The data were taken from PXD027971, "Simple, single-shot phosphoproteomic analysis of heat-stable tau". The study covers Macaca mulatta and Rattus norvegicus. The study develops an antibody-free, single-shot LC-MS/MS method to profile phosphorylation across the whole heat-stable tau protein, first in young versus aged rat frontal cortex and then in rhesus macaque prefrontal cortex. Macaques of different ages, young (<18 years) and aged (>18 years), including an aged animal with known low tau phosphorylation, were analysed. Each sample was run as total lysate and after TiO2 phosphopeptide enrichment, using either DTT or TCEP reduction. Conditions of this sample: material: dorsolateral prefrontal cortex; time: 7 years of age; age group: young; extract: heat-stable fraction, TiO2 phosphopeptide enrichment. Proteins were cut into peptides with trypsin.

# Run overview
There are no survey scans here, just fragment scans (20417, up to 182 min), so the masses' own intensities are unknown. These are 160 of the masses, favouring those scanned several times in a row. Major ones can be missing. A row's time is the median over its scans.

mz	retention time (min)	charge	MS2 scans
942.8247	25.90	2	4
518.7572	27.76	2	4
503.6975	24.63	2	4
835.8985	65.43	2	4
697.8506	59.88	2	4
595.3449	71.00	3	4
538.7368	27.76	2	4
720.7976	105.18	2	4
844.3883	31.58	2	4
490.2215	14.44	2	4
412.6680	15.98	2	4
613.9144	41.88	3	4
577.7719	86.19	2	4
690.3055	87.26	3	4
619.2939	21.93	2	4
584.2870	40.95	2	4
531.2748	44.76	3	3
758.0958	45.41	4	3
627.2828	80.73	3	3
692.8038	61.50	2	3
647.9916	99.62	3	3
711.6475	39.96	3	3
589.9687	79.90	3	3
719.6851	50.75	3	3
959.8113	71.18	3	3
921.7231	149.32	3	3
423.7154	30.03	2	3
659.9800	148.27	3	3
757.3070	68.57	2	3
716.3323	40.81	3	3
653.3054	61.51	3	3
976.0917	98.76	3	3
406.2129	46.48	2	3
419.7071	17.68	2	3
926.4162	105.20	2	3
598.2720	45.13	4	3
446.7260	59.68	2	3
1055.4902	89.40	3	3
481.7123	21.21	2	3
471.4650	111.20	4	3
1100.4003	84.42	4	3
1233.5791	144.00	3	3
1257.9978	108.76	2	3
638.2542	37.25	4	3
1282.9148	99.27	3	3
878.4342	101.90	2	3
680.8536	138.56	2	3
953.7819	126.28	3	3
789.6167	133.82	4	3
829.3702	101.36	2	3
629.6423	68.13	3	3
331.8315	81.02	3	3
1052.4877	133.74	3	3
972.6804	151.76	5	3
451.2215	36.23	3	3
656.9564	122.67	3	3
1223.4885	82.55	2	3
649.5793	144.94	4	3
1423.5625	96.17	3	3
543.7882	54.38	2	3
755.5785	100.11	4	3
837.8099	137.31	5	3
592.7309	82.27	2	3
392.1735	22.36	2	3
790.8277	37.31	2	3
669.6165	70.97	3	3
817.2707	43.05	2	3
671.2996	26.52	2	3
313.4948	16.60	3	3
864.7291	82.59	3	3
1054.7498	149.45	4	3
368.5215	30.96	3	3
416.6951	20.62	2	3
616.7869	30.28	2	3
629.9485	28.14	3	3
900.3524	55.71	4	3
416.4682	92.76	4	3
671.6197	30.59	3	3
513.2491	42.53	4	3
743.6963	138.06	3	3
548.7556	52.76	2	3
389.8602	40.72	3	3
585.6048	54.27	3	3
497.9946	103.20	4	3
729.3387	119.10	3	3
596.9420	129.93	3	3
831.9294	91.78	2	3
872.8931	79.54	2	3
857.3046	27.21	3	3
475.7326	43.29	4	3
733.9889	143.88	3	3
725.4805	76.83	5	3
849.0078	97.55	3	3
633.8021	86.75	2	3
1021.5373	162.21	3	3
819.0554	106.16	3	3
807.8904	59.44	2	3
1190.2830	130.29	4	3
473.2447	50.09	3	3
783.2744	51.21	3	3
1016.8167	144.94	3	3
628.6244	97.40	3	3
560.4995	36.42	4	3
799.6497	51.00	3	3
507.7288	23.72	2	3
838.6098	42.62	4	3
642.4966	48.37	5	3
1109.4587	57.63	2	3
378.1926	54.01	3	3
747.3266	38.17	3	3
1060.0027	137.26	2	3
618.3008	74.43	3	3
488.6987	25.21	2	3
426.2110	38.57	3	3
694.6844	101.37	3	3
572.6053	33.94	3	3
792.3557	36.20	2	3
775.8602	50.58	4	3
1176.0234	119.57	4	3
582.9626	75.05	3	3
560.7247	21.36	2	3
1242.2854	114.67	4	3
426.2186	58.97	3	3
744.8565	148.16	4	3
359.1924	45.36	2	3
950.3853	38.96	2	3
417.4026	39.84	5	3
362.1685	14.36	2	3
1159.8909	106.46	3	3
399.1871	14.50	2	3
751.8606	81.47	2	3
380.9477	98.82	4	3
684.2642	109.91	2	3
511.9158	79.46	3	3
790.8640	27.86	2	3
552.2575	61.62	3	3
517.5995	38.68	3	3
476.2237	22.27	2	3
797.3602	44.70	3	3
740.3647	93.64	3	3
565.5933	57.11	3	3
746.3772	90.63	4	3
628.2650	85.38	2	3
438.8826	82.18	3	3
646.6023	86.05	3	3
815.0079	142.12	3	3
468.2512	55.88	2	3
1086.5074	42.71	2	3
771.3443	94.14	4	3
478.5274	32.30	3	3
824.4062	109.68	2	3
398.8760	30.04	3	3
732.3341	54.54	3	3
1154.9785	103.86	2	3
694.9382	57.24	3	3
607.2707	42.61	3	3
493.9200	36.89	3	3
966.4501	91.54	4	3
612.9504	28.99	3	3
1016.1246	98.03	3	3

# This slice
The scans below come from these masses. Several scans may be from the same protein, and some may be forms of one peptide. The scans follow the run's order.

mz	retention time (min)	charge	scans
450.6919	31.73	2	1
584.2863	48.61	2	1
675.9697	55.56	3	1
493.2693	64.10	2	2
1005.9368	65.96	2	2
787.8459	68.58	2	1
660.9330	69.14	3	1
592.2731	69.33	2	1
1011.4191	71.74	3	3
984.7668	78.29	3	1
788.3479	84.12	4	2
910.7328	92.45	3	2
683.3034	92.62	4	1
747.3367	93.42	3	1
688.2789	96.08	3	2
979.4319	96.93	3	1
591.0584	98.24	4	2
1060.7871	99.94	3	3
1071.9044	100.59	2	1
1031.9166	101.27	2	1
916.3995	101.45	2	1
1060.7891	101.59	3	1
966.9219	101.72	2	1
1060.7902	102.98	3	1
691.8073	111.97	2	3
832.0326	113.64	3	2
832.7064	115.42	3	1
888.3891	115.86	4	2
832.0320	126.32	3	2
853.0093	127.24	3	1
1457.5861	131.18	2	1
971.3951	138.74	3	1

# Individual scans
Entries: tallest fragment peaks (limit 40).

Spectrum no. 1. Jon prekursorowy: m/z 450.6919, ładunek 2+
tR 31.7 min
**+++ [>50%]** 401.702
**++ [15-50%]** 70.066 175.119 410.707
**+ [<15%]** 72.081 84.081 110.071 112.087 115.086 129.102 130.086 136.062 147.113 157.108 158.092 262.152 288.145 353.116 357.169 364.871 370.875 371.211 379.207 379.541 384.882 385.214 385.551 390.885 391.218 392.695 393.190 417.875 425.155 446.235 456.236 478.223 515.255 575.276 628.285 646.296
Best hit: RMS[+79.9663]VGDR
How sure: very high, 99%
Could also be: n/a
Peaks accounted for: 72.081 Imm-V, 112.087 Imm-R-NH3, 157.108 y1-H2O, 158.092 y1-NH3, 175.119 y1, 288.145 b2, 357.169 b3-H3PO4, 401.702 p-H3PO4^2, 446.235 y4, 456.236 b4-H3PO4, 515.255 y5-H3PO4, 628.285 b6-H3PO4, 646.296 y6-H3PO4

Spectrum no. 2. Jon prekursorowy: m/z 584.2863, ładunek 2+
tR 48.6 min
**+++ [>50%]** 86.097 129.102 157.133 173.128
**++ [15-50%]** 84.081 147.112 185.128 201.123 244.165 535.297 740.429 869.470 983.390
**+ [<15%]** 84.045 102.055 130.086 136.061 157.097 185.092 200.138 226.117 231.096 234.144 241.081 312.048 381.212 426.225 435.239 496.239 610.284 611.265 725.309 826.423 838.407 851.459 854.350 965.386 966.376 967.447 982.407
Best hit: SLEGEKLS[+79.9663]PK
How sure: high, 85%
Could also be: n/a
Peaks accounted for: 84.045 Imm-E-H2O, 84.081 Imm-K-NH3, 86.097 Imm-L/I, 102.055 Imm-E, 129.102 y1-H2O, 130.086 y1-NH3, 147.112 y1, 173.128 a2, 201.123 b2, 244.165 y2, 435.239 y8-H3PO4^2, 535.297 p-H3PO4^2, 740.429 y7-H3PO4, 826.423 b8-H3PO4, 838.407 y7, 869.470 y8-H3PO4, 967.447 y8

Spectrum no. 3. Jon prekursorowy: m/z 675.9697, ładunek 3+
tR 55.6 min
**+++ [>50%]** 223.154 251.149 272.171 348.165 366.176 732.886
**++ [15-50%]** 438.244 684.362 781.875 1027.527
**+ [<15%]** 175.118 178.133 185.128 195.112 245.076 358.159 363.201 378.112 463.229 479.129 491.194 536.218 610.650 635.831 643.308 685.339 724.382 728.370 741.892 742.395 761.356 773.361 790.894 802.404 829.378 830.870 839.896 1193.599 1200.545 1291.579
Best hit: HIDPPPAPVQDRS[+79.9663]PS[+79.9663]PR
How sure: very high, 99%
Could also be: n/a
Peaks accounted for: 175.118 y1, 195.112 internal PP, 223.154 a2, 251.149 b2, 272.171 y2, 348.165 b3-H2O, 363.201 internal PPPA, 366.176 b3, 438.244 y4-H3PO4, 463.229 b4, 536.218 y4, 643.308 p-H3PO4^3, 728.370 b7, 781.875 y14-H3PO4^2, 830.870 y14^2, 1200.545 y10-H3PO4

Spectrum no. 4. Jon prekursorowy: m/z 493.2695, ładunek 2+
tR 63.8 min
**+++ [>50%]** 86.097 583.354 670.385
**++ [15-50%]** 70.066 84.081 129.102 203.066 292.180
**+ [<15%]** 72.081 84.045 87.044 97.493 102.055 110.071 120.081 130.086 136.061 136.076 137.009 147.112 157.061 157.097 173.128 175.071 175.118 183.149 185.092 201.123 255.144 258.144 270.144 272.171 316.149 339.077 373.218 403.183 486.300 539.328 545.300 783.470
Best hit: SDISPLTPR
How sure: very high, 99%
Could also be: n/a
Peaks accounted for: 70.066 Imm-P, 86.097 Imm-L/I, 157.097 internal SP-CO, 173.128 internal IS-CO, 175.071 a2, 175.118 y1, 185.092 internal SP, 201.123 internal IS, 203.066 b2, 255.144 y2-NH3, 272.171 y2, 292.180 y5^2, 316.149 b3, 373.218 y3, 403.183 b4, 486.300 y4, 583.354 y5, 670.385 y6, 783.470 y7

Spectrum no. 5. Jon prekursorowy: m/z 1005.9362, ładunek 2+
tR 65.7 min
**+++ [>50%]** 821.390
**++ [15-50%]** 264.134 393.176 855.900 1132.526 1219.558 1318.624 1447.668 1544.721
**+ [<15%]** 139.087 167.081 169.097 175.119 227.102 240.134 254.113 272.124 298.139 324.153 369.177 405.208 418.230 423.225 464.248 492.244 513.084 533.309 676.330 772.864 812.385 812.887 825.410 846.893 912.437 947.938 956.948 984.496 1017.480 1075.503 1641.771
Best hit: TTS[+79.9663]PPEVSGYSYEKTER
How sure: high, 95%
Could also be: n/a
Peaks accounted for: 175.119 y1, 227.102 internal PE, 272.124 b3-H3PO4, 324.153 internal PPE, 369.177 b4-H3PO4, 405.208 y3, 423.225 internal PPEV, 533.309 y4, 772.864 y13^2, 812.385 y14-H2O^2, 812.887 y14-H2O^2 13C, 821.390 y14^2, 825.410 y6, 855.900 y15-H3PO4^2, 912.437 y7, 956.948 p-H3PO4^2, 1075.503 y8, 1132.526 y9, 1219.558 y10, 1318.624 y11, 1447.668 y12, 1544.721 y13, 1641.771 y14

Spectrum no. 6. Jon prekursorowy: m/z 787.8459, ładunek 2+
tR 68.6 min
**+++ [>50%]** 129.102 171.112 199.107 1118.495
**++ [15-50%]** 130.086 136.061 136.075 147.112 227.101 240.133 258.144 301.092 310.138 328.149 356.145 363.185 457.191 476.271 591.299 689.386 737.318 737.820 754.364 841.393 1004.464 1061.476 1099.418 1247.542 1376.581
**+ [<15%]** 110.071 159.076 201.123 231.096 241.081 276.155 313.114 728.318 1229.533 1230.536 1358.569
Best hit: TPEEGGYSYDISEK
How sure: very high, 99%
Could also be: n/a
Peaks accounted for: 129.102 y1-H2O, 130.086 y1-NH3, 136.075 Imm-Y, 147.112 y1, 171.112 a2, 199.107 b2, 201.123 internal IS, 227.101 internal PE, 258.144 y2-H2O, 276.155 y2, 310.138 b3-H2O, 328.149 b3, 356.145 internal PEE, 363.185 y3, 457.191 b4, 476.271 y4, 591.299 y5, 728.318 y13-H2O^2, 737.318 y13^2, 737.820 y13^2 13C, 754.364 y6, 841.393 y7, 1004.464 y8, 1061.476 y9, 1099.418 b10, 1118.495 y10, 1229.533 y11-H2O, 1230.536 y11-H2O 13C, 1247.542 y11, 1358.569 y12-H2O, 1376.581 y12

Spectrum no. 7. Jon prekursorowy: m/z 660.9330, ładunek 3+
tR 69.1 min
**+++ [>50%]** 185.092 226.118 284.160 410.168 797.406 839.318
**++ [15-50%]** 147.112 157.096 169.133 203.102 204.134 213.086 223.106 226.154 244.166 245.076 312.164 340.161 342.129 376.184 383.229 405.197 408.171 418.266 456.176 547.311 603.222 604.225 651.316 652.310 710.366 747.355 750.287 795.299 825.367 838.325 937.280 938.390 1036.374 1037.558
Best hit: TTKS[+79.9663]PSDS[+79.9663]GYSYETIGK
How sure: very low, 25%
Could also be: TTKS[+79.9663]PS[+79.9663]DSGYSYETIGK (very low, 15%); TTKSPS[+79.9663]DS[+79.9663]GYSYETIGK (very low, 15%); T[+79.9663]TKS[+79.9663]PSDSGYSYETIGK (very low, 10%)
Positional isomers that this scan does not fully resolve.
Peaks accounted for, assuming the first: 147.112 y1, 157.096 b3-H2O^2, 185.092 b2-H2O, 203.102 b2, 204.134 y2, 418.266 y4, 547.311 y5, 710.366 y6, 797.406 y7

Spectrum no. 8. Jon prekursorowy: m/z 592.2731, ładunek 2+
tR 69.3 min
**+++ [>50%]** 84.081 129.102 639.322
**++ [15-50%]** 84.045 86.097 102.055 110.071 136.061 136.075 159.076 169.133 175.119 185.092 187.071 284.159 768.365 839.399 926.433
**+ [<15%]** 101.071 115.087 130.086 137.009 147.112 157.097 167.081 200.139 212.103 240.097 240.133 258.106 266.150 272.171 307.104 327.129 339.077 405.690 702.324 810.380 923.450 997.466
Best hit: DAASAEPYGFR
How sure: very high, 99%
Could also be: n/a
Peaks accounted for: 84.045 Imm-E-H2O, 102.055 Imm-E, 136.075 Imm-Y, 159.076 a2, 175.119 y1, 187.071 b2, 240.097 b3-H2O, 258.106 b3, 327.129 b4-H2O, 639.322 y5, 768.365 y6, 839.399 y7, 926.433 y8, 997.466 y9

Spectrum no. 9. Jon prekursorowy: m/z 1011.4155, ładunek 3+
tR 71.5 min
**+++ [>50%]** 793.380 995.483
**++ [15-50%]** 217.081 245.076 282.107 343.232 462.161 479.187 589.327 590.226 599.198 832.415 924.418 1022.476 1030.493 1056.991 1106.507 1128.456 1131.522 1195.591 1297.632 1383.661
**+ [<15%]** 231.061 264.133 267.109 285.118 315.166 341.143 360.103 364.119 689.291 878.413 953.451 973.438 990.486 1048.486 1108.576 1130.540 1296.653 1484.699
Best hit: QSS[+79.9663]PDQVS[+79.9663]PVSEM[+15.9949]TSTSLYQDKQEGK
How sure: moderate, 70%
Could also be: QS[+79.9663]SPDQVS[+79.9663]PVSEM[+15.9949]TSTSLYQDKQEGK (very low, 15%)
Positional isomers that this scan does not fully resolve.
Peaks accounted for, assuming the first: 285.118 b3-H3PO4, 315.166 y3-H2O, 341.143 internal PDQ, 364.119 internal SEM[+15.9949], 589.327 y5, 832.415 y7, 924.418 y16^2, 995.483 y8, 1022.476 y18^2, 1056.991 y19-H3PO4^2, 1106.507 y20-H3PO4^2, 1108.576 y9, 1195.591 y10, 1296.653 y11, 1383.661 y12, 1484.699 y13

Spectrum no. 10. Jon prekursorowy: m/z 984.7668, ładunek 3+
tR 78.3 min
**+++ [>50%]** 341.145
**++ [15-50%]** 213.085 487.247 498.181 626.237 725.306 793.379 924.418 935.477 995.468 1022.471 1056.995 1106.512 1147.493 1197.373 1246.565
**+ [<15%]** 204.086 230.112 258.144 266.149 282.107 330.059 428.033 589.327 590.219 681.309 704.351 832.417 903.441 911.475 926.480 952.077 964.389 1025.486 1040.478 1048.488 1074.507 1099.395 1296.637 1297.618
Best hit: QSSPDQVS[+79.9663]PVSEM[+15.9949]TSTSLYQDKQEGK
How sure: high, 90%
Could also be: n/a
Peaks accounted for: 341.145 internal PDQ, 498.181 b5-NH3, 589.327 y5, 626.237 b6-NH3, 704.351 y6, 725.306 b7-NH3, 832.417 y7, 924.418 y16^2, 995.468 y8, 1022.471 y18^2, 1056.995 y19-H3PO4^2, 1106.512 y20-H3PO4^2, 1296.637 y11

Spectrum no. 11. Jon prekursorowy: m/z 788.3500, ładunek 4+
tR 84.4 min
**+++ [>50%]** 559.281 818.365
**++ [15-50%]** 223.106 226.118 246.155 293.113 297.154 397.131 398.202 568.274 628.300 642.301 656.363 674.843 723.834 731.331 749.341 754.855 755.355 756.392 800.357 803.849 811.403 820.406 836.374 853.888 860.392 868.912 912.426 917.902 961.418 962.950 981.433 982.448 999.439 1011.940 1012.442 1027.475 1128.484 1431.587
Best hit: PTQASTYSYETSDLC[+57.0215]YTAEKKS[+79.9663]PSEAR
How sure: very low, 35%
Could also be: TPQASTYSYETSDLC[+57.0215]YTAEKKS[+79.9663]PSEAR (very low, 35%)
The order of two neighbouring residues is in doubt.
Peaks accounted for, assuming the first: 223.106 y4-NH3^2, 246.155 y2, 293.113 internal YE, 398.202 b4, 559.281 y5, 568.274 b6-H2O, 628.300 y6-H3PO4, 642.301 y11^2, 674.843 y12-H3PO4^2, 723.834 y12^2, 731.331 b7-H2O, 749.341 b7, 754.855 y13-H3PO4^2, 755.355 y13-H3PO4^2 13C, 756.392 y7-H3PO4, 803.849 y13^2, 811.403 y14-H3PO4^2, 818.365 b8-H2O, 836.374 b8, 860.392 y14^2, 868.912 y15-H3PO4^2, 912.426 y16-H3PO4^2, 917.902 y15^2, 961.418 y16^2, 962.950 y17-H3PO4^2, 981.433 b9-H2O, 999.439 b9, 1011.940 y17^2, 1012.442 y17^2 13C, 1027.475 y18-H3PO4^2, 1128.484 b10, 1431.587 b13

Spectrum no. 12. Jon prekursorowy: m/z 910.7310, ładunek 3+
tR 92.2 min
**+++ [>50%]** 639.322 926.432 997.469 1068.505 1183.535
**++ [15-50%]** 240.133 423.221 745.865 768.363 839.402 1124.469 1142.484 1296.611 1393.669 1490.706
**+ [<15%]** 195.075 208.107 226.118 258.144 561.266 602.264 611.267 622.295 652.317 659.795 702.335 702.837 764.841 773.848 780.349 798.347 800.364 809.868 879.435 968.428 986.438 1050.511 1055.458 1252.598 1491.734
Against scan 8, the neutral mass is about 1546.64 Da heavier. Recurring here: scan 8's y5, y6, y7, y8 and y9.
Best hit: EKTAAC[+57.0215]HTSSS[+79.9663]PPIDAASAEPYGFR
How sure: low, 60%
Could also be: EKTAAC[+57.0215]HTSS[+79.9663]SPPIDAASAEPYGFR (very low, 15%); EKTAAC[+57.0215]HTS[+79.9663]SSPPIDAASAEPYGFR (very low, 10%); EKTAAC[+57.0215]HT[+79.9663]SSSPPIDAASAEPYGFR (very low, 5%)
Positional isomers that this scan does not fully resolve.
Peaks accounted for, assuming the first: 240.133 b2-H2O, 258.144 b2, 423.221 internal PPID, 622.295 y5-NH3, 639.322 y5, 745.865 y14^2, 768.363 y6, 780.349 b7-H2O, 798.347 b7, 839.402 y7, 926.432 y8, 968.428 b9-H2O, 986.438 b9, 997.469 y9, 1055.458 b10-H2O, 1068.505 y10, 1142.484 b11-H3PO4, 1183.535 y11, 1296.611 y12, 1393.669 y13

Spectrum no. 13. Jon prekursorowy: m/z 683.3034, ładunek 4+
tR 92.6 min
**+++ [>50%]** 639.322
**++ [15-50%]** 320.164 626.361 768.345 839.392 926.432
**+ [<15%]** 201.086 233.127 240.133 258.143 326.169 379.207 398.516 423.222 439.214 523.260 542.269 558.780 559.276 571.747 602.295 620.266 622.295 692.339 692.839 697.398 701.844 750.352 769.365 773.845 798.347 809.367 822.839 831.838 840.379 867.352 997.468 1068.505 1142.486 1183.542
Best hit: EKTAAC[+57.0215]HTSSS[+79.9663]PPIDAASAEPYGFR
How sure: low, 50%
Could also be: EKTAAC[+57.0215]HTS[+79.9663]SSPPIDAASAEPYGFR (very low, 20%); EKTAAC[+57.0215]HTSS[+79.9663]SPPIDAASAEPYGFR (very low, 15%); EKTAAC[+57.0215]HT[+79.9663]SSSPPIDAASAEPYGFR (very low, 10%)
Positional isomers that this scan does not fully resolve.
Peaks accounted for, assuming the first: 201.086 internal AE, 240.133 b2-H2O, 258.143 b2, 320.164 y5^2, 326.169 internal PID, 379.207 y3, 423.222 internal PPID, 542.269 y4, 571.747 b11-H3PO4^2, 620.266 b12-H3PO4^2, 622.295 y5-NH3, 639.322 y5, 750.352 y6-H2O, 798.347 b7, 822.839 b15-H2O^2, 831.838 b15^2, 839.392 y7, 867.352 b16^2, 926.432 y8, 997.468 y9, 1068.505 y10, 1142.486 b11-H3PO4

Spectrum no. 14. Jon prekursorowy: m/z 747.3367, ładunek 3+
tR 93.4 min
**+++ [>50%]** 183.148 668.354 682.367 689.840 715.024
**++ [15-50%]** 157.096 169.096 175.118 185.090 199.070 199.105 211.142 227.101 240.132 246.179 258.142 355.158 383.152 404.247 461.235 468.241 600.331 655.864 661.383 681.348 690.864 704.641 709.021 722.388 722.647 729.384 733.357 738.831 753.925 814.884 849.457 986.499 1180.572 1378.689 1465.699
Best hit: ESSPLYSPTFS[+79.9663]DSTSAVKEK
How sure: moderate, 70%
Could also be: ESSPLYSPT[+79.9663]FSDSTSAVKEK (very low, 10%); ESSPLYSPTFSDS[+79.9663]TSAVKEK (very low, 5%)
Positional isomers that this scan does not fully resolve.
Peaks accounted for, assuming the first: 199.070 b2-H2O, 258.142 y2-H2O, 383.152 b4-H2O, 404.247 y3, 661.383 y6, 689.840 y13-H3PO4^2, 733.357 y14-H3PO4^2, 738.831 y13^2, 814.884 y15-H3PO4^2, 849.457 y8, 1180.572 y11-H3PO4, 1378.689 y13-H3PO4, 1465.699 y14-H3PO4

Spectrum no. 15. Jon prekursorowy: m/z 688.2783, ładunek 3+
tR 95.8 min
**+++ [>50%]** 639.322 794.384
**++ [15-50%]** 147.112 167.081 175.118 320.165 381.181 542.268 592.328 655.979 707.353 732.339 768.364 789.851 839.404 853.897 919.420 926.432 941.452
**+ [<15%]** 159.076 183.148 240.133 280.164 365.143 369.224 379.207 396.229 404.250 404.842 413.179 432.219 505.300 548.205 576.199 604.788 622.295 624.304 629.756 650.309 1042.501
Best hit: ESS[+79.9663]PLYS[+79.9663]PTFSDSTSAVK
How sure: moderate, 75%
Could also be: ES[+79.9663]SPLYS[+79.9663]PTFSDSTSAVK (very low, 15%)
Positional isomers that this scan does not fully resolve.
Peaks accounted for, assuming the first: 147.112 y1, 404.250 y4, 505.300 y5, 576.199 b5-H2O, 592.328 y6, 604.788 y12-H3PO4^2, 707.353 y7, 794.384 y8, 941.452 y9, 1042.501 y10

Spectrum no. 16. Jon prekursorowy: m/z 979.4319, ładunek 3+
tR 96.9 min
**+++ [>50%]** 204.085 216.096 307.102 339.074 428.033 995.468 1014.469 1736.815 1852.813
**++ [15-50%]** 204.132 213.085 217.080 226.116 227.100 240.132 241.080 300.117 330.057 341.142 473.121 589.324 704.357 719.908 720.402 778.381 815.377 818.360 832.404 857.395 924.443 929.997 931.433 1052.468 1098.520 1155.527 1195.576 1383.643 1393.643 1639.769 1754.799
Relative to scan 10, the neutral mass is about 16.00 Da lighter. Recurring here: that scan's y5, y6, y7 and y8. Shifted by that mass, divided by the ion's charge: scan 10's y18^2 to 1014.469.
Best hit: QSSPDQVS[+79.9663]PVSEMTSTSLYQDKQEGK
How sure: moderate, 80%
Could also be: QSS[+79.9663]PDQVSPVSEMTSTSLYQDKQEGK (very low, 5%)
Positional isomers that this scan does not fully resolve.
Peaks accounted for, assuming the first: 204.132 y2, 216.096 b2, 300.117 internal SPD, 341.142 internal PDQ, 589.324 y5, 704.357 y6, 815.377 y7-NH3, 832.404 y7, 995.468 y8, 1014.469 y18^2, 1098.520 y20-H3PO4^2, 1195.576 y10, 1383.643 y12

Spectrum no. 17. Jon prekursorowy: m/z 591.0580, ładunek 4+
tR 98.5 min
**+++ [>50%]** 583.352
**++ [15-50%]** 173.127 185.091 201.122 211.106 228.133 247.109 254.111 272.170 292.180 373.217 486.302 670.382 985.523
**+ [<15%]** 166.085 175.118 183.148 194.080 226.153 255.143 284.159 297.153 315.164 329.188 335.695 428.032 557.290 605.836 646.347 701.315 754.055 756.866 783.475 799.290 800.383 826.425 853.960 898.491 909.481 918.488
Against scan 4, the neutral mass is about 1375.68 Da heavier. Shared peaks include that scan's y1, y2, y3, y4, y5, y5^2 and y6.
Best hit: VQSLEGEKLS[+79.9663]PKSDISPLTPR
How sure: very high, 99%
Could also be: n/a
Peaks accounted for: 173.127 internal SL-CO, 175.118 y1, 185.091 internal SP, 201.122 internal SL, 211.106 b2-NH3, 226.153 internal PK, 228.133 b2, 255.143 y2-NH3, 272.170 y2, 292.180 y5^2, 297.153 b3-H2O, 315.164 b3, 335.695 y6^2, 373.217 y3, 486.302 y4, 557.290 b5, 583.352 y5, 605.836 y11^2, 670.382 y6, 898.491 y8, 918.488 y17-H3PO4^2, 985.523 y9

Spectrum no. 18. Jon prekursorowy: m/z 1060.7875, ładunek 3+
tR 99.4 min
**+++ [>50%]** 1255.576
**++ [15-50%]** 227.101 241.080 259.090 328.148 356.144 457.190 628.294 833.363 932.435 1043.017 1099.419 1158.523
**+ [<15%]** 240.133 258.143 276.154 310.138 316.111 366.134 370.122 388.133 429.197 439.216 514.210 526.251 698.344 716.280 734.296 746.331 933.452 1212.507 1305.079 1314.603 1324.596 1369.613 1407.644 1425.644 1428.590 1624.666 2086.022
Compared with scan 6, this peptide measures about 1605.66 Da heavier. Shared peaks include that scan's b3, b4, b10 and y2.
Best hit: TPEEGGYSYDISEKTTS[+79.9663]PPEVSGYSYEK
How sure: high, 95%
Could also be: n/a
Peaks accounted for: 227.101 internal PE, 241.080 internal EE-H2O, 258.143 y2-H2O, 259.090 internal EE, 276.154 y2, 310.138 b3-H2O, 316.111 internal EEG, 328.148 b3, 356.144 internal PEE, 429.197 a4, 439.216 y3, 457.190 b4, 514.210 b5, 526.251 y4, 628.294 y11^2, 716.280 b7-H2O, 734.296 b7, 746.331 y6, 833.363 y7, 932.435 y8, 1099.419 b10, 1158.523 y10, 1212.507 b11, 1255.576 y11, 1324.596 y12-H3PO4, 1425.644 y13-H3PO4, 1624.666 y14

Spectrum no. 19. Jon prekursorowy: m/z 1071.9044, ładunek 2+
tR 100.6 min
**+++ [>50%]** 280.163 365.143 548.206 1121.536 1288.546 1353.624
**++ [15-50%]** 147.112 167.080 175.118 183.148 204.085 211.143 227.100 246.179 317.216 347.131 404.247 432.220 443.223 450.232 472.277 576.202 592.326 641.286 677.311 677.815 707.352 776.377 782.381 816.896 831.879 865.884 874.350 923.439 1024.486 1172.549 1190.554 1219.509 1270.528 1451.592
Best hit: ESS[+79.9663]PLYS[+79.9663]PTFS[+79.9663]DSTSAVK
How sure: moderate, 75%
Could also be: ES[+79.9663]SPLYS[+79.9663]PTFS[+79.9663]DSTSAVK (very low, 20%)
Positional isomers that this scan does not fully resolve.
Peaks accounted for, assuming the first: 147.112 y1, 246.179 y2, 317.216 y3, 404.247 y4, 576.202 b5-H2O, 592.326 y6, 707.352 y7, 776.377 y8-H3PO4, 874.350 y8, 923.439 y9-H3PO4, 1024.486 y10-H3PO4, 1121.536 y11-H3PO4, 1219.509 y11, 1288.546 y12-H3PO4, 1451.592 y13-H3PO4

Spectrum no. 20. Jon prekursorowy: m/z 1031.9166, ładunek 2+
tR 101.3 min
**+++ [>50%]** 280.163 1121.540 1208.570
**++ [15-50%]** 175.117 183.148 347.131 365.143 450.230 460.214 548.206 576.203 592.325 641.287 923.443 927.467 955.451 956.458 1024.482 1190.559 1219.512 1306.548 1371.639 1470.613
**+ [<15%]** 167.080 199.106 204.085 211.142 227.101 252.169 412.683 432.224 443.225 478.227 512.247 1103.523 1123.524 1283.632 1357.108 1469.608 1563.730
Best hit: ESS[+79.9663]PLYSPTFS[+79.9663]DSTSAVK
How sure: low, 45%
Could also be: ES[+79.9663]SPLYSPTFS[+79.9663]DSTSAVK (very low, 10%); ESS[+79.9663]PLYSPTFSDSTS[+79.9663]AVK (very low, 10%); ESS[+79.9663]PLYSPTFSDS[+79.9663]TSAVK (very low, 5%)
Positional isomers that this scan does not fully resolve.
Peaks accounted for, assuming the first: 183.148 internal PL-CO, 199.106 internal PT, 211.142 internal PL, 576.203 b5-H2O, 592.325 y6, 923.443 y9-H3PO4, 1024.482 y10-H3PO4, 1121.540 y11-H3PO4, 1208.570 y12-H3PO4, 1219.512 y11, 1306.548 y12, 1371.639 y13-H3PO4, 1469.608 y13, 1470.613 y13 13C

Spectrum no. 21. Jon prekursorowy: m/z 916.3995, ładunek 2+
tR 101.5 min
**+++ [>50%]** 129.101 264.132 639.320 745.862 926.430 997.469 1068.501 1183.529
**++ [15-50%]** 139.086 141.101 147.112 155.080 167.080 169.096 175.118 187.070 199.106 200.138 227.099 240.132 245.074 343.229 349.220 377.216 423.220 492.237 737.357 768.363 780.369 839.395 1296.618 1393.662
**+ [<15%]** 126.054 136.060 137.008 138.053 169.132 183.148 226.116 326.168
Compared with scan 8, this peptide measures about 648.25 Da heavier. Shared peaks include that scan's y1, y5, y6, y7, y8 and y9.
Best hit: SSS[+79.9663]PPIDAASAEPYGFR
How sure: high, 90%
Could also be: SS[+79.9663]SPPIDAASAEPYGFR (very low, 5%)
Positional isomers that this scan does not fully resolve.
Peaks accounted for, assuming the first: 175.118 y1, 187.070 internal DA, 199.106 internal EP-CO, 227.099 internal EP, 326.168 internal PID, 423.220 internal PPID, 639.320 y5, 745.862 y14^2, 768.363 y6, 780.369 y15-H3PO4^2, 839.395 y7, 926.430 y8, 997.469 y9, 1068.501 y10, 1183.529 y11, 1296.618 y12, 1393.662 y13

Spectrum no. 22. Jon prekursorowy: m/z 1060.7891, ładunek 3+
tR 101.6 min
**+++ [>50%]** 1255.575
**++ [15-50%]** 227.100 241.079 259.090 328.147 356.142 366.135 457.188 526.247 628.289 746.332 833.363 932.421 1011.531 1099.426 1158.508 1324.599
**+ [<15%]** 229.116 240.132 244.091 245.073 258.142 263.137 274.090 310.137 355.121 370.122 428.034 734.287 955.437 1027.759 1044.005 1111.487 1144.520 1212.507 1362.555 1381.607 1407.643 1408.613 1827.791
Same precursor as scan 18, but 2 min later. Shared peaks include that scan's b11, y4, y6, y7, y8, y10, y11 and y11^2.
Best hit: TPEEGGYSYDISEKTTS[+79.9663]PPEVSGYSYEK
How sure: moderate, 70%
Could also be: TPEEGGYSYDIS[+79.9663]EKTTSPPEVSGYSYEK (very low, 10%); TPEEGGYSYDISEKT[+79.9663]TSPPEVSGYSYEK (very low, 5%)
Positional isomers that this scan does not fully resolve.
Peaks accounted for, assuming the first: 227.100 internal PE, 229.116 internal DI, 241.079 internal EE-H2O, 244.091 internal EGG, 258.142 y2-H2O, 259.090 internal EE, 310.137 b3-H2O, 328.147 b3, 356.142 internal PEE, 457.188 b4, 526.247 y4, 628.289 y11^2, 734.287 b7, 746.332 y6, 833.363 y7, 932.421 y8, 1099.426 b10, 1158.508 y10, 1212.507 b11, 1255.575 y11, 1324.599 y12-H3PO4, 1362.555 b25-H2O^2, 1827.791 b17-H3PO4

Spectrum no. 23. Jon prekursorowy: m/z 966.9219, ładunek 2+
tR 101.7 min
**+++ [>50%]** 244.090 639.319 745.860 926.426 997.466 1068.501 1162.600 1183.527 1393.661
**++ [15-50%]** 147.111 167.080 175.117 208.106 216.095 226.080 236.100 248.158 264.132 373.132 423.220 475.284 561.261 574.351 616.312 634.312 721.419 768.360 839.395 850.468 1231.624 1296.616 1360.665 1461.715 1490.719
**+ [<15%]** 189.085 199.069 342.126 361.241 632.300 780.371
Relative to scan 21, the neutral mass is about 101.04 Da heavier. Recurring here: scan 21's y7, y8, y9, y10, y11, y12, y13 and y14^2.
Best hit: TSSS[+79.9663]PPIDAASAEPYGFR
How sure: high, 95%
Could also be: n/a
Peaks accounted for: 175.117 y1, 189.085 b2, 423.220 internal PPID, 639.319 y5, 745.860 y14^2, 768.360 y6, 780.371 y15-H3PO4^2, 839.395 y7, 926.426 y8, 997.466 y9, 1068.501 y10, 1183.527 y11, 1296.616 y12, 1393.661 y13, 1490.719 y14

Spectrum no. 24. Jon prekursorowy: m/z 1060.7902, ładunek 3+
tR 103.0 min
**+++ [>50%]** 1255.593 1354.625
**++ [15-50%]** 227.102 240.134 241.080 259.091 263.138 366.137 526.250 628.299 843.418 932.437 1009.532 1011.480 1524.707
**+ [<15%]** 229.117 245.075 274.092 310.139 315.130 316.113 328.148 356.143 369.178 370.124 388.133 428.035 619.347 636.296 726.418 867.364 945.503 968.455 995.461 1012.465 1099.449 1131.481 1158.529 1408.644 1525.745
Best hit: TPEEGGYSYDISEKTTS[+79.9663]PPEVSGYSYEK
How sure: very low, 30%
Could also be: TPEEGGYSYDISEKT[+79.9663]TSPPEVSGYSYEK (very low, 5%); TPEEGGYS[+79.9663]YDISEKTTSPPEVSGYSYEK (very low, 5%); TPEEGGYSYDIS[+79.9663]EKTTSPPEVSGYSYEK (very low, 5%)
Positional isomers that this scan does not fully resolve.
Peaks accounted for, assuming the first: 310.139 b3-H2O, 316.113 internal EEG, 328.148 b3, 356.143 internal PEE, 526.250 y4, 628.299 y11^2, 932.437 y8, 1158.529 y10, 1255.593 y11

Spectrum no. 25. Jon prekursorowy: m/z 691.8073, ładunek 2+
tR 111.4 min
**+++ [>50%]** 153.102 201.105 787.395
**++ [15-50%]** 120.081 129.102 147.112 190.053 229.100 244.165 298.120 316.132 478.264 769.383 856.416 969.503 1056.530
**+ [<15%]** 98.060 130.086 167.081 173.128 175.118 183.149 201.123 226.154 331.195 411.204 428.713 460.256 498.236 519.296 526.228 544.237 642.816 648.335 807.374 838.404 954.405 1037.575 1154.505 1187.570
Best hit: PMSIS[+79.9663]PPDFSPK
How sure: very high, 99%
Could also be: n/a
Peaks accounted for: 120.081 Imm-F, 129.102 y1-H2O, 130.086 y1-NH3, 147.112 y1, 173.128 internal SI-CO, 201.105 a2, 201.123 internal SI, 226.154 y2-H2O, 229.100 b2, 244.165 y2, 298.120 b3-H2O, 316.132 b3, 331.195 y3, 411.204 b4-H2O, 428.713 y8-H3PO4^2, 460.256 y4-H2O, 478.264 y4, 498.236 b5-H3PO4, 544.237 internal PPDFS, 642.816 p-H3PO4^2, 769.383 y7-H2O, 787.395 y7, 807.374 b8-H3PO4, 856.416 y8-H3PO4, 969.503 y9-H3PO4, 1056.530 y10-H3PO4, 1154.505 y10, 1187.570 y11-H3PO4

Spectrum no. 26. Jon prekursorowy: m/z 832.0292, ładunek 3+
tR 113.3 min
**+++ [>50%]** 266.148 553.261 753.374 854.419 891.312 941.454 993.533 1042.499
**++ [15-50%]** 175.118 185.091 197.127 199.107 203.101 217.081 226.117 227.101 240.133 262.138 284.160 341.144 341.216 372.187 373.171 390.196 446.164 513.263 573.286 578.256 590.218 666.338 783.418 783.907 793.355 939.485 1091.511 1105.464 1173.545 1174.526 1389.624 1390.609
Best hit: QSSPDQVS[+79.9663]PVSEMTSTSLYQDK
How sure: low, 45%
Could also be: QSS[+79.9663]PDQVSPVSEMTSTSLYQDK (very low, 35%); QS[+79.9663]SPDQVSPVSEMTSTSLYQDK (very low, 10%)
Positional isomers that this scan does not fully resolve.
Peaks accounted for, assuming the first: 185.091 internal SP, 197.127 internal PV, 217.081 internal SE, 262.138 y2, 266.148 internal PVS-H2O, 284.160 internal PVS, 341.144 internal PDQ, 372.187 y3-H2O, 373.171 y3-NH3, 390.196 y3, 553.261 y4, 666.338 y5, 753.374 y6, 854.419 y7, 891.312 b8-H2O, 941.454 y8, 1042.499 y9, 1105.464 b10, 1173.545 y10, 1389.624 y12

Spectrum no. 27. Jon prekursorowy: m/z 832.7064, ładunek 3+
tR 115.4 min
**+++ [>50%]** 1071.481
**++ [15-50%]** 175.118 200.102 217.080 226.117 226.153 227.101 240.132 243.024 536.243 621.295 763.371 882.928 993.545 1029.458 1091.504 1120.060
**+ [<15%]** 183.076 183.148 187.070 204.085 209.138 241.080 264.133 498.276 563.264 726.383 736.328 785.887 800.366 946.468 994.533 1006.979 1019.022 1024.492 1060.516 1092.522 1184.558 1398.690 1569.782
Best hit: AQWGS[+79.9663]NM[+15.9949]QVTLIPTHDSEVMR
How sure: high, 85%
Could also be: n/a
Peaks accounted for: 175.118 y1, 183.076 b2-NH3, 200.102 b2, 536.243 y9^2, 621.295 y5, 736.328 y6, 1006.979 y18-H3PO4^2, 1071.481 y9, 1184.558 y10, 1398.690 y12

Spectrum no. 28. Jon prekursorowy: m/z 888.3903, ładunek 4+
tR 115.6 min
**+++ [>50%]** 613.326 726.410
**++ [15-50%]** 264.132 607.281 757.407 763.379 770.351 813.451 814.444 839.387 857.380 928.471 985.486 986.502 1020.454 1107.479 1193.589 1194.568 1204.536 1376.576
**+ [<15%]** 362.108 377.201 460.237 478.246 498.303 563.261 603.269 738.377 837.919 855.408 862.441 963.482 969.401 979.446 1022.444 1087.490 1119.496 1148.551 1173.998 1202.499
Best hit: RLLDDISN[+0.9840]GYDDSEDGGHTLGDPSYSYETTEK
How sure: very high, 98%
Could also be: n/a
Peaks accounted for: 377.201 y3, 460.237 y4-H2O, 478.246 y4, 498.303 b4, 607.281 y5, 613.326 b5, 726.410 b6, 770.351 y6, 813.451 b7, 839.387 y7-H2O, 857.380 y7, 928.471 b8, 985.486 b9, 1020.454 y8, 1022.444 b19-H2O^2, 1107.479 y9, 1148.551 b10, 1173.998 b22^2, 1204.536 y10, 1376.576 y12

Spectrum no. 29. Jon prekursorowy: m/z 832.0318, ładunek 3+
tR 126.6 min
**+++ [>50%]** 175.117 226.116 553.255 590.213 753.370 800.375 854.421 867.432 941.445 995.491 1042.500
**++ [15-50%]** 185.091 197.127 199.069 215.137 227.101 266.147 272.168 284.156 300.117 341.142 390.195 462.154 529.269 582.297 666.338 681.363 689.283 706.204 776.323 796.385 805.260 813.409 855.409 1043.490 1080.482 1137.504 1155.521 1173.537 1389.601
Best hit: QSS[+79.9663]PDQVSPVSEMTSTSLYQDK
How sure: moderate, 80%
Could also be: QSSPDQVS[+79.9663]PVSEMTSTSLYQDK (very low, 5%)
Positional isomers that this scan does not fully resolve.
Peaks accounted for, assuming the first: 199.069 b2-NH3, 266.147 internal VSP-H2O, 284.156 internal VSP, 341.142 internal PDQ, 390.195 y3, 553.255 y4, 666.338 y5, 706.204 b6-NH3, 753.370 y6, 805.260 b7-NH3, 854.421 y7, 941.445 y8, 1042.500 y9, 1155.521 y10-H2O, 1173.537 y10, 1389.601 y12

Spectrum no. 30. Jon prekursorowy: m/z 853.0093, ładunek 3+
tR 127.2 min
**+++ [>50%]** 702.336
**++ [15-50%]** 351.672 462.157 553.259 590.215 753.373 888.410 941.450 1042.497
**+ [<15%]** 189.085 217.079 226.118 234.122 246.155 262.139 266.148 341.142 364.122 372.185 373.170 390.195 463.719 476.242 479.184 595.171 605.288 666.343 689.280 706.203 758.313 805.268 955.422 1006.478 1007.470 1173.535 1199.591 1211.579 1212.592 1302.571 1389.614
Best hit: [-17.0265]-QSS[+79.9663]PDQVS[+79.9663]PVSEMTSTSLYQDK
How sure: moderate, 75%
Could also be: [-17.0265]-QS[+79.9663]SPDQVS[+79.9663]PVSEMTSTSLYQDK (very low, 20%)
Positional isomers that this scan does not fully resolve.
Peaks accounted for, assuming the first: 262.139 y2, 341.142 internal PDQ, 364.122 internal VS[+79.9663]P, 372.185 y3-H2O, 373.170 y3-NH3, 390.195 y3, 553.259 y4, 666.343 y5, 706.203 b6, 753.373 y6, 805.268 b7, 941.450 y8, 1042.497 y9, 1173.535 y10, 1302.571 y11, 1389.614 y12

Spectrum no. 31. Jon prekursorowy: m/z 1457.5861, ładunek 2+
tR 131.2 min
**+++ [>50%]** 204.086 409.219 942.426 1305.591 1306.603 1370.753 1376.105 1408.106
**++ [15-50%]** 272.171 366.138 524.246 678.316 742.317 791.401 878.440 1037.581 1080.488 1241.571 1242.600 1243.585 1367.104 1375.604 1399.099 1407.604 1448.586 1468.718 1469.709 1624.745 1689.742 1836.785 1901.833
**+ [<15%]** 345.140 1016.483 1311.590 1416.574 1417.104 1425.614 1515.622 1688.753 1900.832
Best hit: SEQSSMSIEFGQES[+79.9663]PEHSLAM[+15.9949]DFSR isolated at M+2
How sure: moderate, 70%
Could also be: SEQS[+79.9663]SMSIEFGQESPEHSLAM[+15.9949]DFSR isolated at M+2 (very low, 5%); SEQSS[+79.9663]MSIEFGQESPEHSLAM[+15.9949]DFSR isolated at M+2 (very low, 5%)
Positional isomers that this scan does not fully resolve.
Peaks accounted for, assuming the first: 345.140 b3, 409.219 y3, 524.246 y4, 678.316 y6-CH4SO, 742.317 y6, 791.401 y7-CH4SO, 878.440 y8-CH4SO, 942.426 y8, 1305.591 y11, 1306.603 y11 13C, 1407.604 p-H3PO4^2, 1408.106 p-H3PO4^2 13C

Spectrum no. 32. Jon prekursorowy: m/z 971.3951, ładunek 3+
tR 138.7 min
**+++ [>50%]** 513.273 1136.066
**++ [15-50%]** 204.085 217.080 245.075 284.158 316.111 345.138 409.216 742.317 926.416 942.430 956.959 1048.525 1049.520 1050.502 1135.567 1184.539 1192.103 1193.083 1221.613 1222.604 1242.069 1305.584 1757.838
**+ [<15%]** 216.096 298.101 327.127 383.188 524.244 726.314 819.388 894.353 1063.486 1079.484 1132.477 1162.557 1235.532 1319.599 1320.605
Best hit: SEQSSMSIEFGQES[+79.9663]PEHSLAM[+15.9949]DFSR
How sure: moderate, 70%
Could also be: SEQSSMS[+79.9663]IEFGQESPEHSLAM[+15.9949]DFSR (very low, 10%); SEQSS[+79.9663]MSIEFGQESPEHSLAM[+15.9949]DFSR (very low, 5%)
Positional isomers that this scan does not fully resolve.
Peaks accounted for, assuming the first: 217.080 b2, 327.127 b3-H2O, 345.138 b3, 409.216 y3, 524.244 y4, 742.317 y6, 942.430 y8, 1079.484 y9, 1235.532 y22-H3PO4^2, 1305.584 y11

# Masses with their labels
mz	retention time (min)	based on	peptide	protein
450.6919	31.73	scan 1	RMS[+79.9663]VGDR	TNS1
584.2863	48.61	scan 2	SLEGEKLS[+79.9663]PK	Microtubule-associated protein 1B (G7MU92)
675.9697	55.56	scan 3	HIDPPPAPVQDRS[+79.9663]PS[+79.9663]PR	Microtubule-associated protein 1B (G7MU92)
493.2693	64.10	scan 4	SDISPLTPR	Microtubule-associated protein 1B (G7MU92)
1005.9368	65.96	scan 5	TTS[+79.9663]PPEVSGYSYEKTER	Microtubule-associated protein 1B (G7MU92)
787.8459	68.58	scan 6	TPEEGGYSYDISEK	Microtubule-associated protein 1B (G7MU92)
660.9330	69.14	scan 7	TTKS[+79.9663]PSDS[+79.9663]GYSYETIGK (only a guess)	Microtubule-associated protein 1B (G7MU92), if the peptide is right
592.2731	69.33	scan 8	DAASAEPYGFR	Microtubule-associated protein 1B (G7MU92)
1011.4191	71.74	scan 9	QSS[+79.9663]PDQVS[+79.9663]PVSEM[+15.9949]TSTSLYQDKQEGK (site uncertain)	Microtubule-associated protein 1B (G7MU92)
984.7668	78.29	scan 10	QSSPDQVS[+79.9663]PVSEM[+15.9949]TSTSLYQDKQEGK	Microtubule-associated protein 1B (G7MU92)
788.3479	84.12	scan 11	PTQASTYSYETSDLC[+57.0215]YTAEKKS[+79.9663]PSEAR (only a guess)	-
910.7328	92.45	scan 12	EKTAAC[+57.0215]HTSSS[+79.9663]PPIDAASAEPYGFR (site uncertain)	Microtubule-associated protein 1B (G7MU92)
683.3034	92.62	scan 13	EKTAAC[+57.0215]HTSSS[+79.9663]PPIDAASAEPYGFR (site uncertain)	Microtubule-associated protein 1B (G7MU92)
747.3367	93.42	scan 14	ESSPLYSPTFS[+79.9663]DSTSAVKEK (site uncertain)	Microtubule-associated protein 1B (G7MU92)
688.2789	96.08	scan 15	ESS[+79.9663]PLYS[+79.9663]PTFSDSTSAVK (site uncertain)	Microtubule-associated protein 1B (G7MU92)
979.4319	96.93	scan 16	QSSPDQVS[+79.9663]PVSEMTSTSLYQDKQEGK (site uncertain)	Microtubule-associated protein 1B (G7MU92)
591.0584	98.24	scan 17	VQSLEGEKLS[+79.9663]PKSDISPLTPR	Microtubule-associated protein 1B (G7MU92)
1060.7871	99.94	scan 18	TPEEGGYSYDISEKTTS[+79.9663]PPEVSGYSYEK	Microtubule-associated protein 1B (G7MU92)
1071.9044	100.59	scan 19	ESS[+79.9663]PLYS[+79.9663]PTFS[+79.9663]DSTSAVK (site uncertain)	Microtubule-associated protein 1B (G7MU92)
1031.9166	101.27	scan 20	ESS[+79.9663]PLYSPTFS[+79.9663]DSTSAVK (only a guess)	Microtubule-associated protein 1B (G7MU92), if the peptide is right
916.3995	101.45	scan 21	SSS[+79.9663]PPIDAASAEPYGFR (site uncertain)	Microtubule-associated protein 1B (G7MU92)
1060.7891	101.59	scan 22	TPEEGGYSYDISEKTTS[+79.9663]PPEVSGYSYEK (site uncertain)	Microtubule-associated protein 1B (G7MU92)
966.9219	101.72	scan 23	TSSS[+79.9663]PPIDAASAEPYGFR	Microtubule-associated protein 1B (G7MU92)
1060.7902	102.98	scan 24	TPEEGGYSYDISEKTTS[+79.9663]PPEVSGYSYEK (only a guess)	Microtubule-associated protein 1B (G7MU92), if the peptide is right
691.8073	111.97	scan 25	PMSIS[+79.9663]PPDFSPK	Microtubule-associated protein 1B (G7MU92)
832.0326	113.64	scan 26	QSSPDQVS[+79.9663]PVSEMTSTSLYQDK (site uncertain)	Microtubule-associated protein 1B (G7MU92)
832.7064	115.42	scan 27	AQWGS[+79.9663]NM[+15.9949]QVTLIPTHDSEVMR	Microtubule-associated protein 1B (G7MU92)
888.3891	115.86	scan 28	RLLDDISN[+0.9840]GYDDSEDGGHTLGDPSYSYETTEK	Microtubule-associated protein 1B (G7MU92)
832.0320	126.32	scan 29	QSS[+79.9663]PDQVSPVSEMTSTSLYQDK (site uncertain)	Microtubule-associated protein 1B (G7MU92)
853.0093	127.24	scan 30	[-17.0265]-QSS[+79.9663]PDQVS[+79.9663]PVSEMTSTSLYQDK (site uncertain)	Microtubule-associated protein 1B (G7MU92)
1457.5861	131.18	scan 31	SEQSSMSIEFGQES[+79.9663]PEHSLAM[+15.9949]DFSR isolated at M+2 (uncertain)	Microtubule-associated protein 1B (G7MU92), if the peptide is right
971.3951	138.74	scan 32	SEQSSMSIEFGQES[+79.9663]PEHSLAM[+15.9949]DFSR (site uncertain)	Microtubule-associated protein 1B (G7MU92)

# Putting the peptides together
- Scans 2, 3, 4, 5, 6, 8, 9, 10, 12, 13, 14, 15, 16, 17, 18, 19, 21, 22, 23, 25, 26, 27, 28, 29, 30 and 32: 19 peptides of Microtubule-associated protein 1B (EGK_16567, G7MU92). These scans cover residues 1436-1461, 1616-1627, 1640-1664, 1770-1833, 1949-1979, 1982-2013, 2197-2213 and 2410-2430 of its 2468 residues. Scans 7, 20, 24 and 31 may belong here too.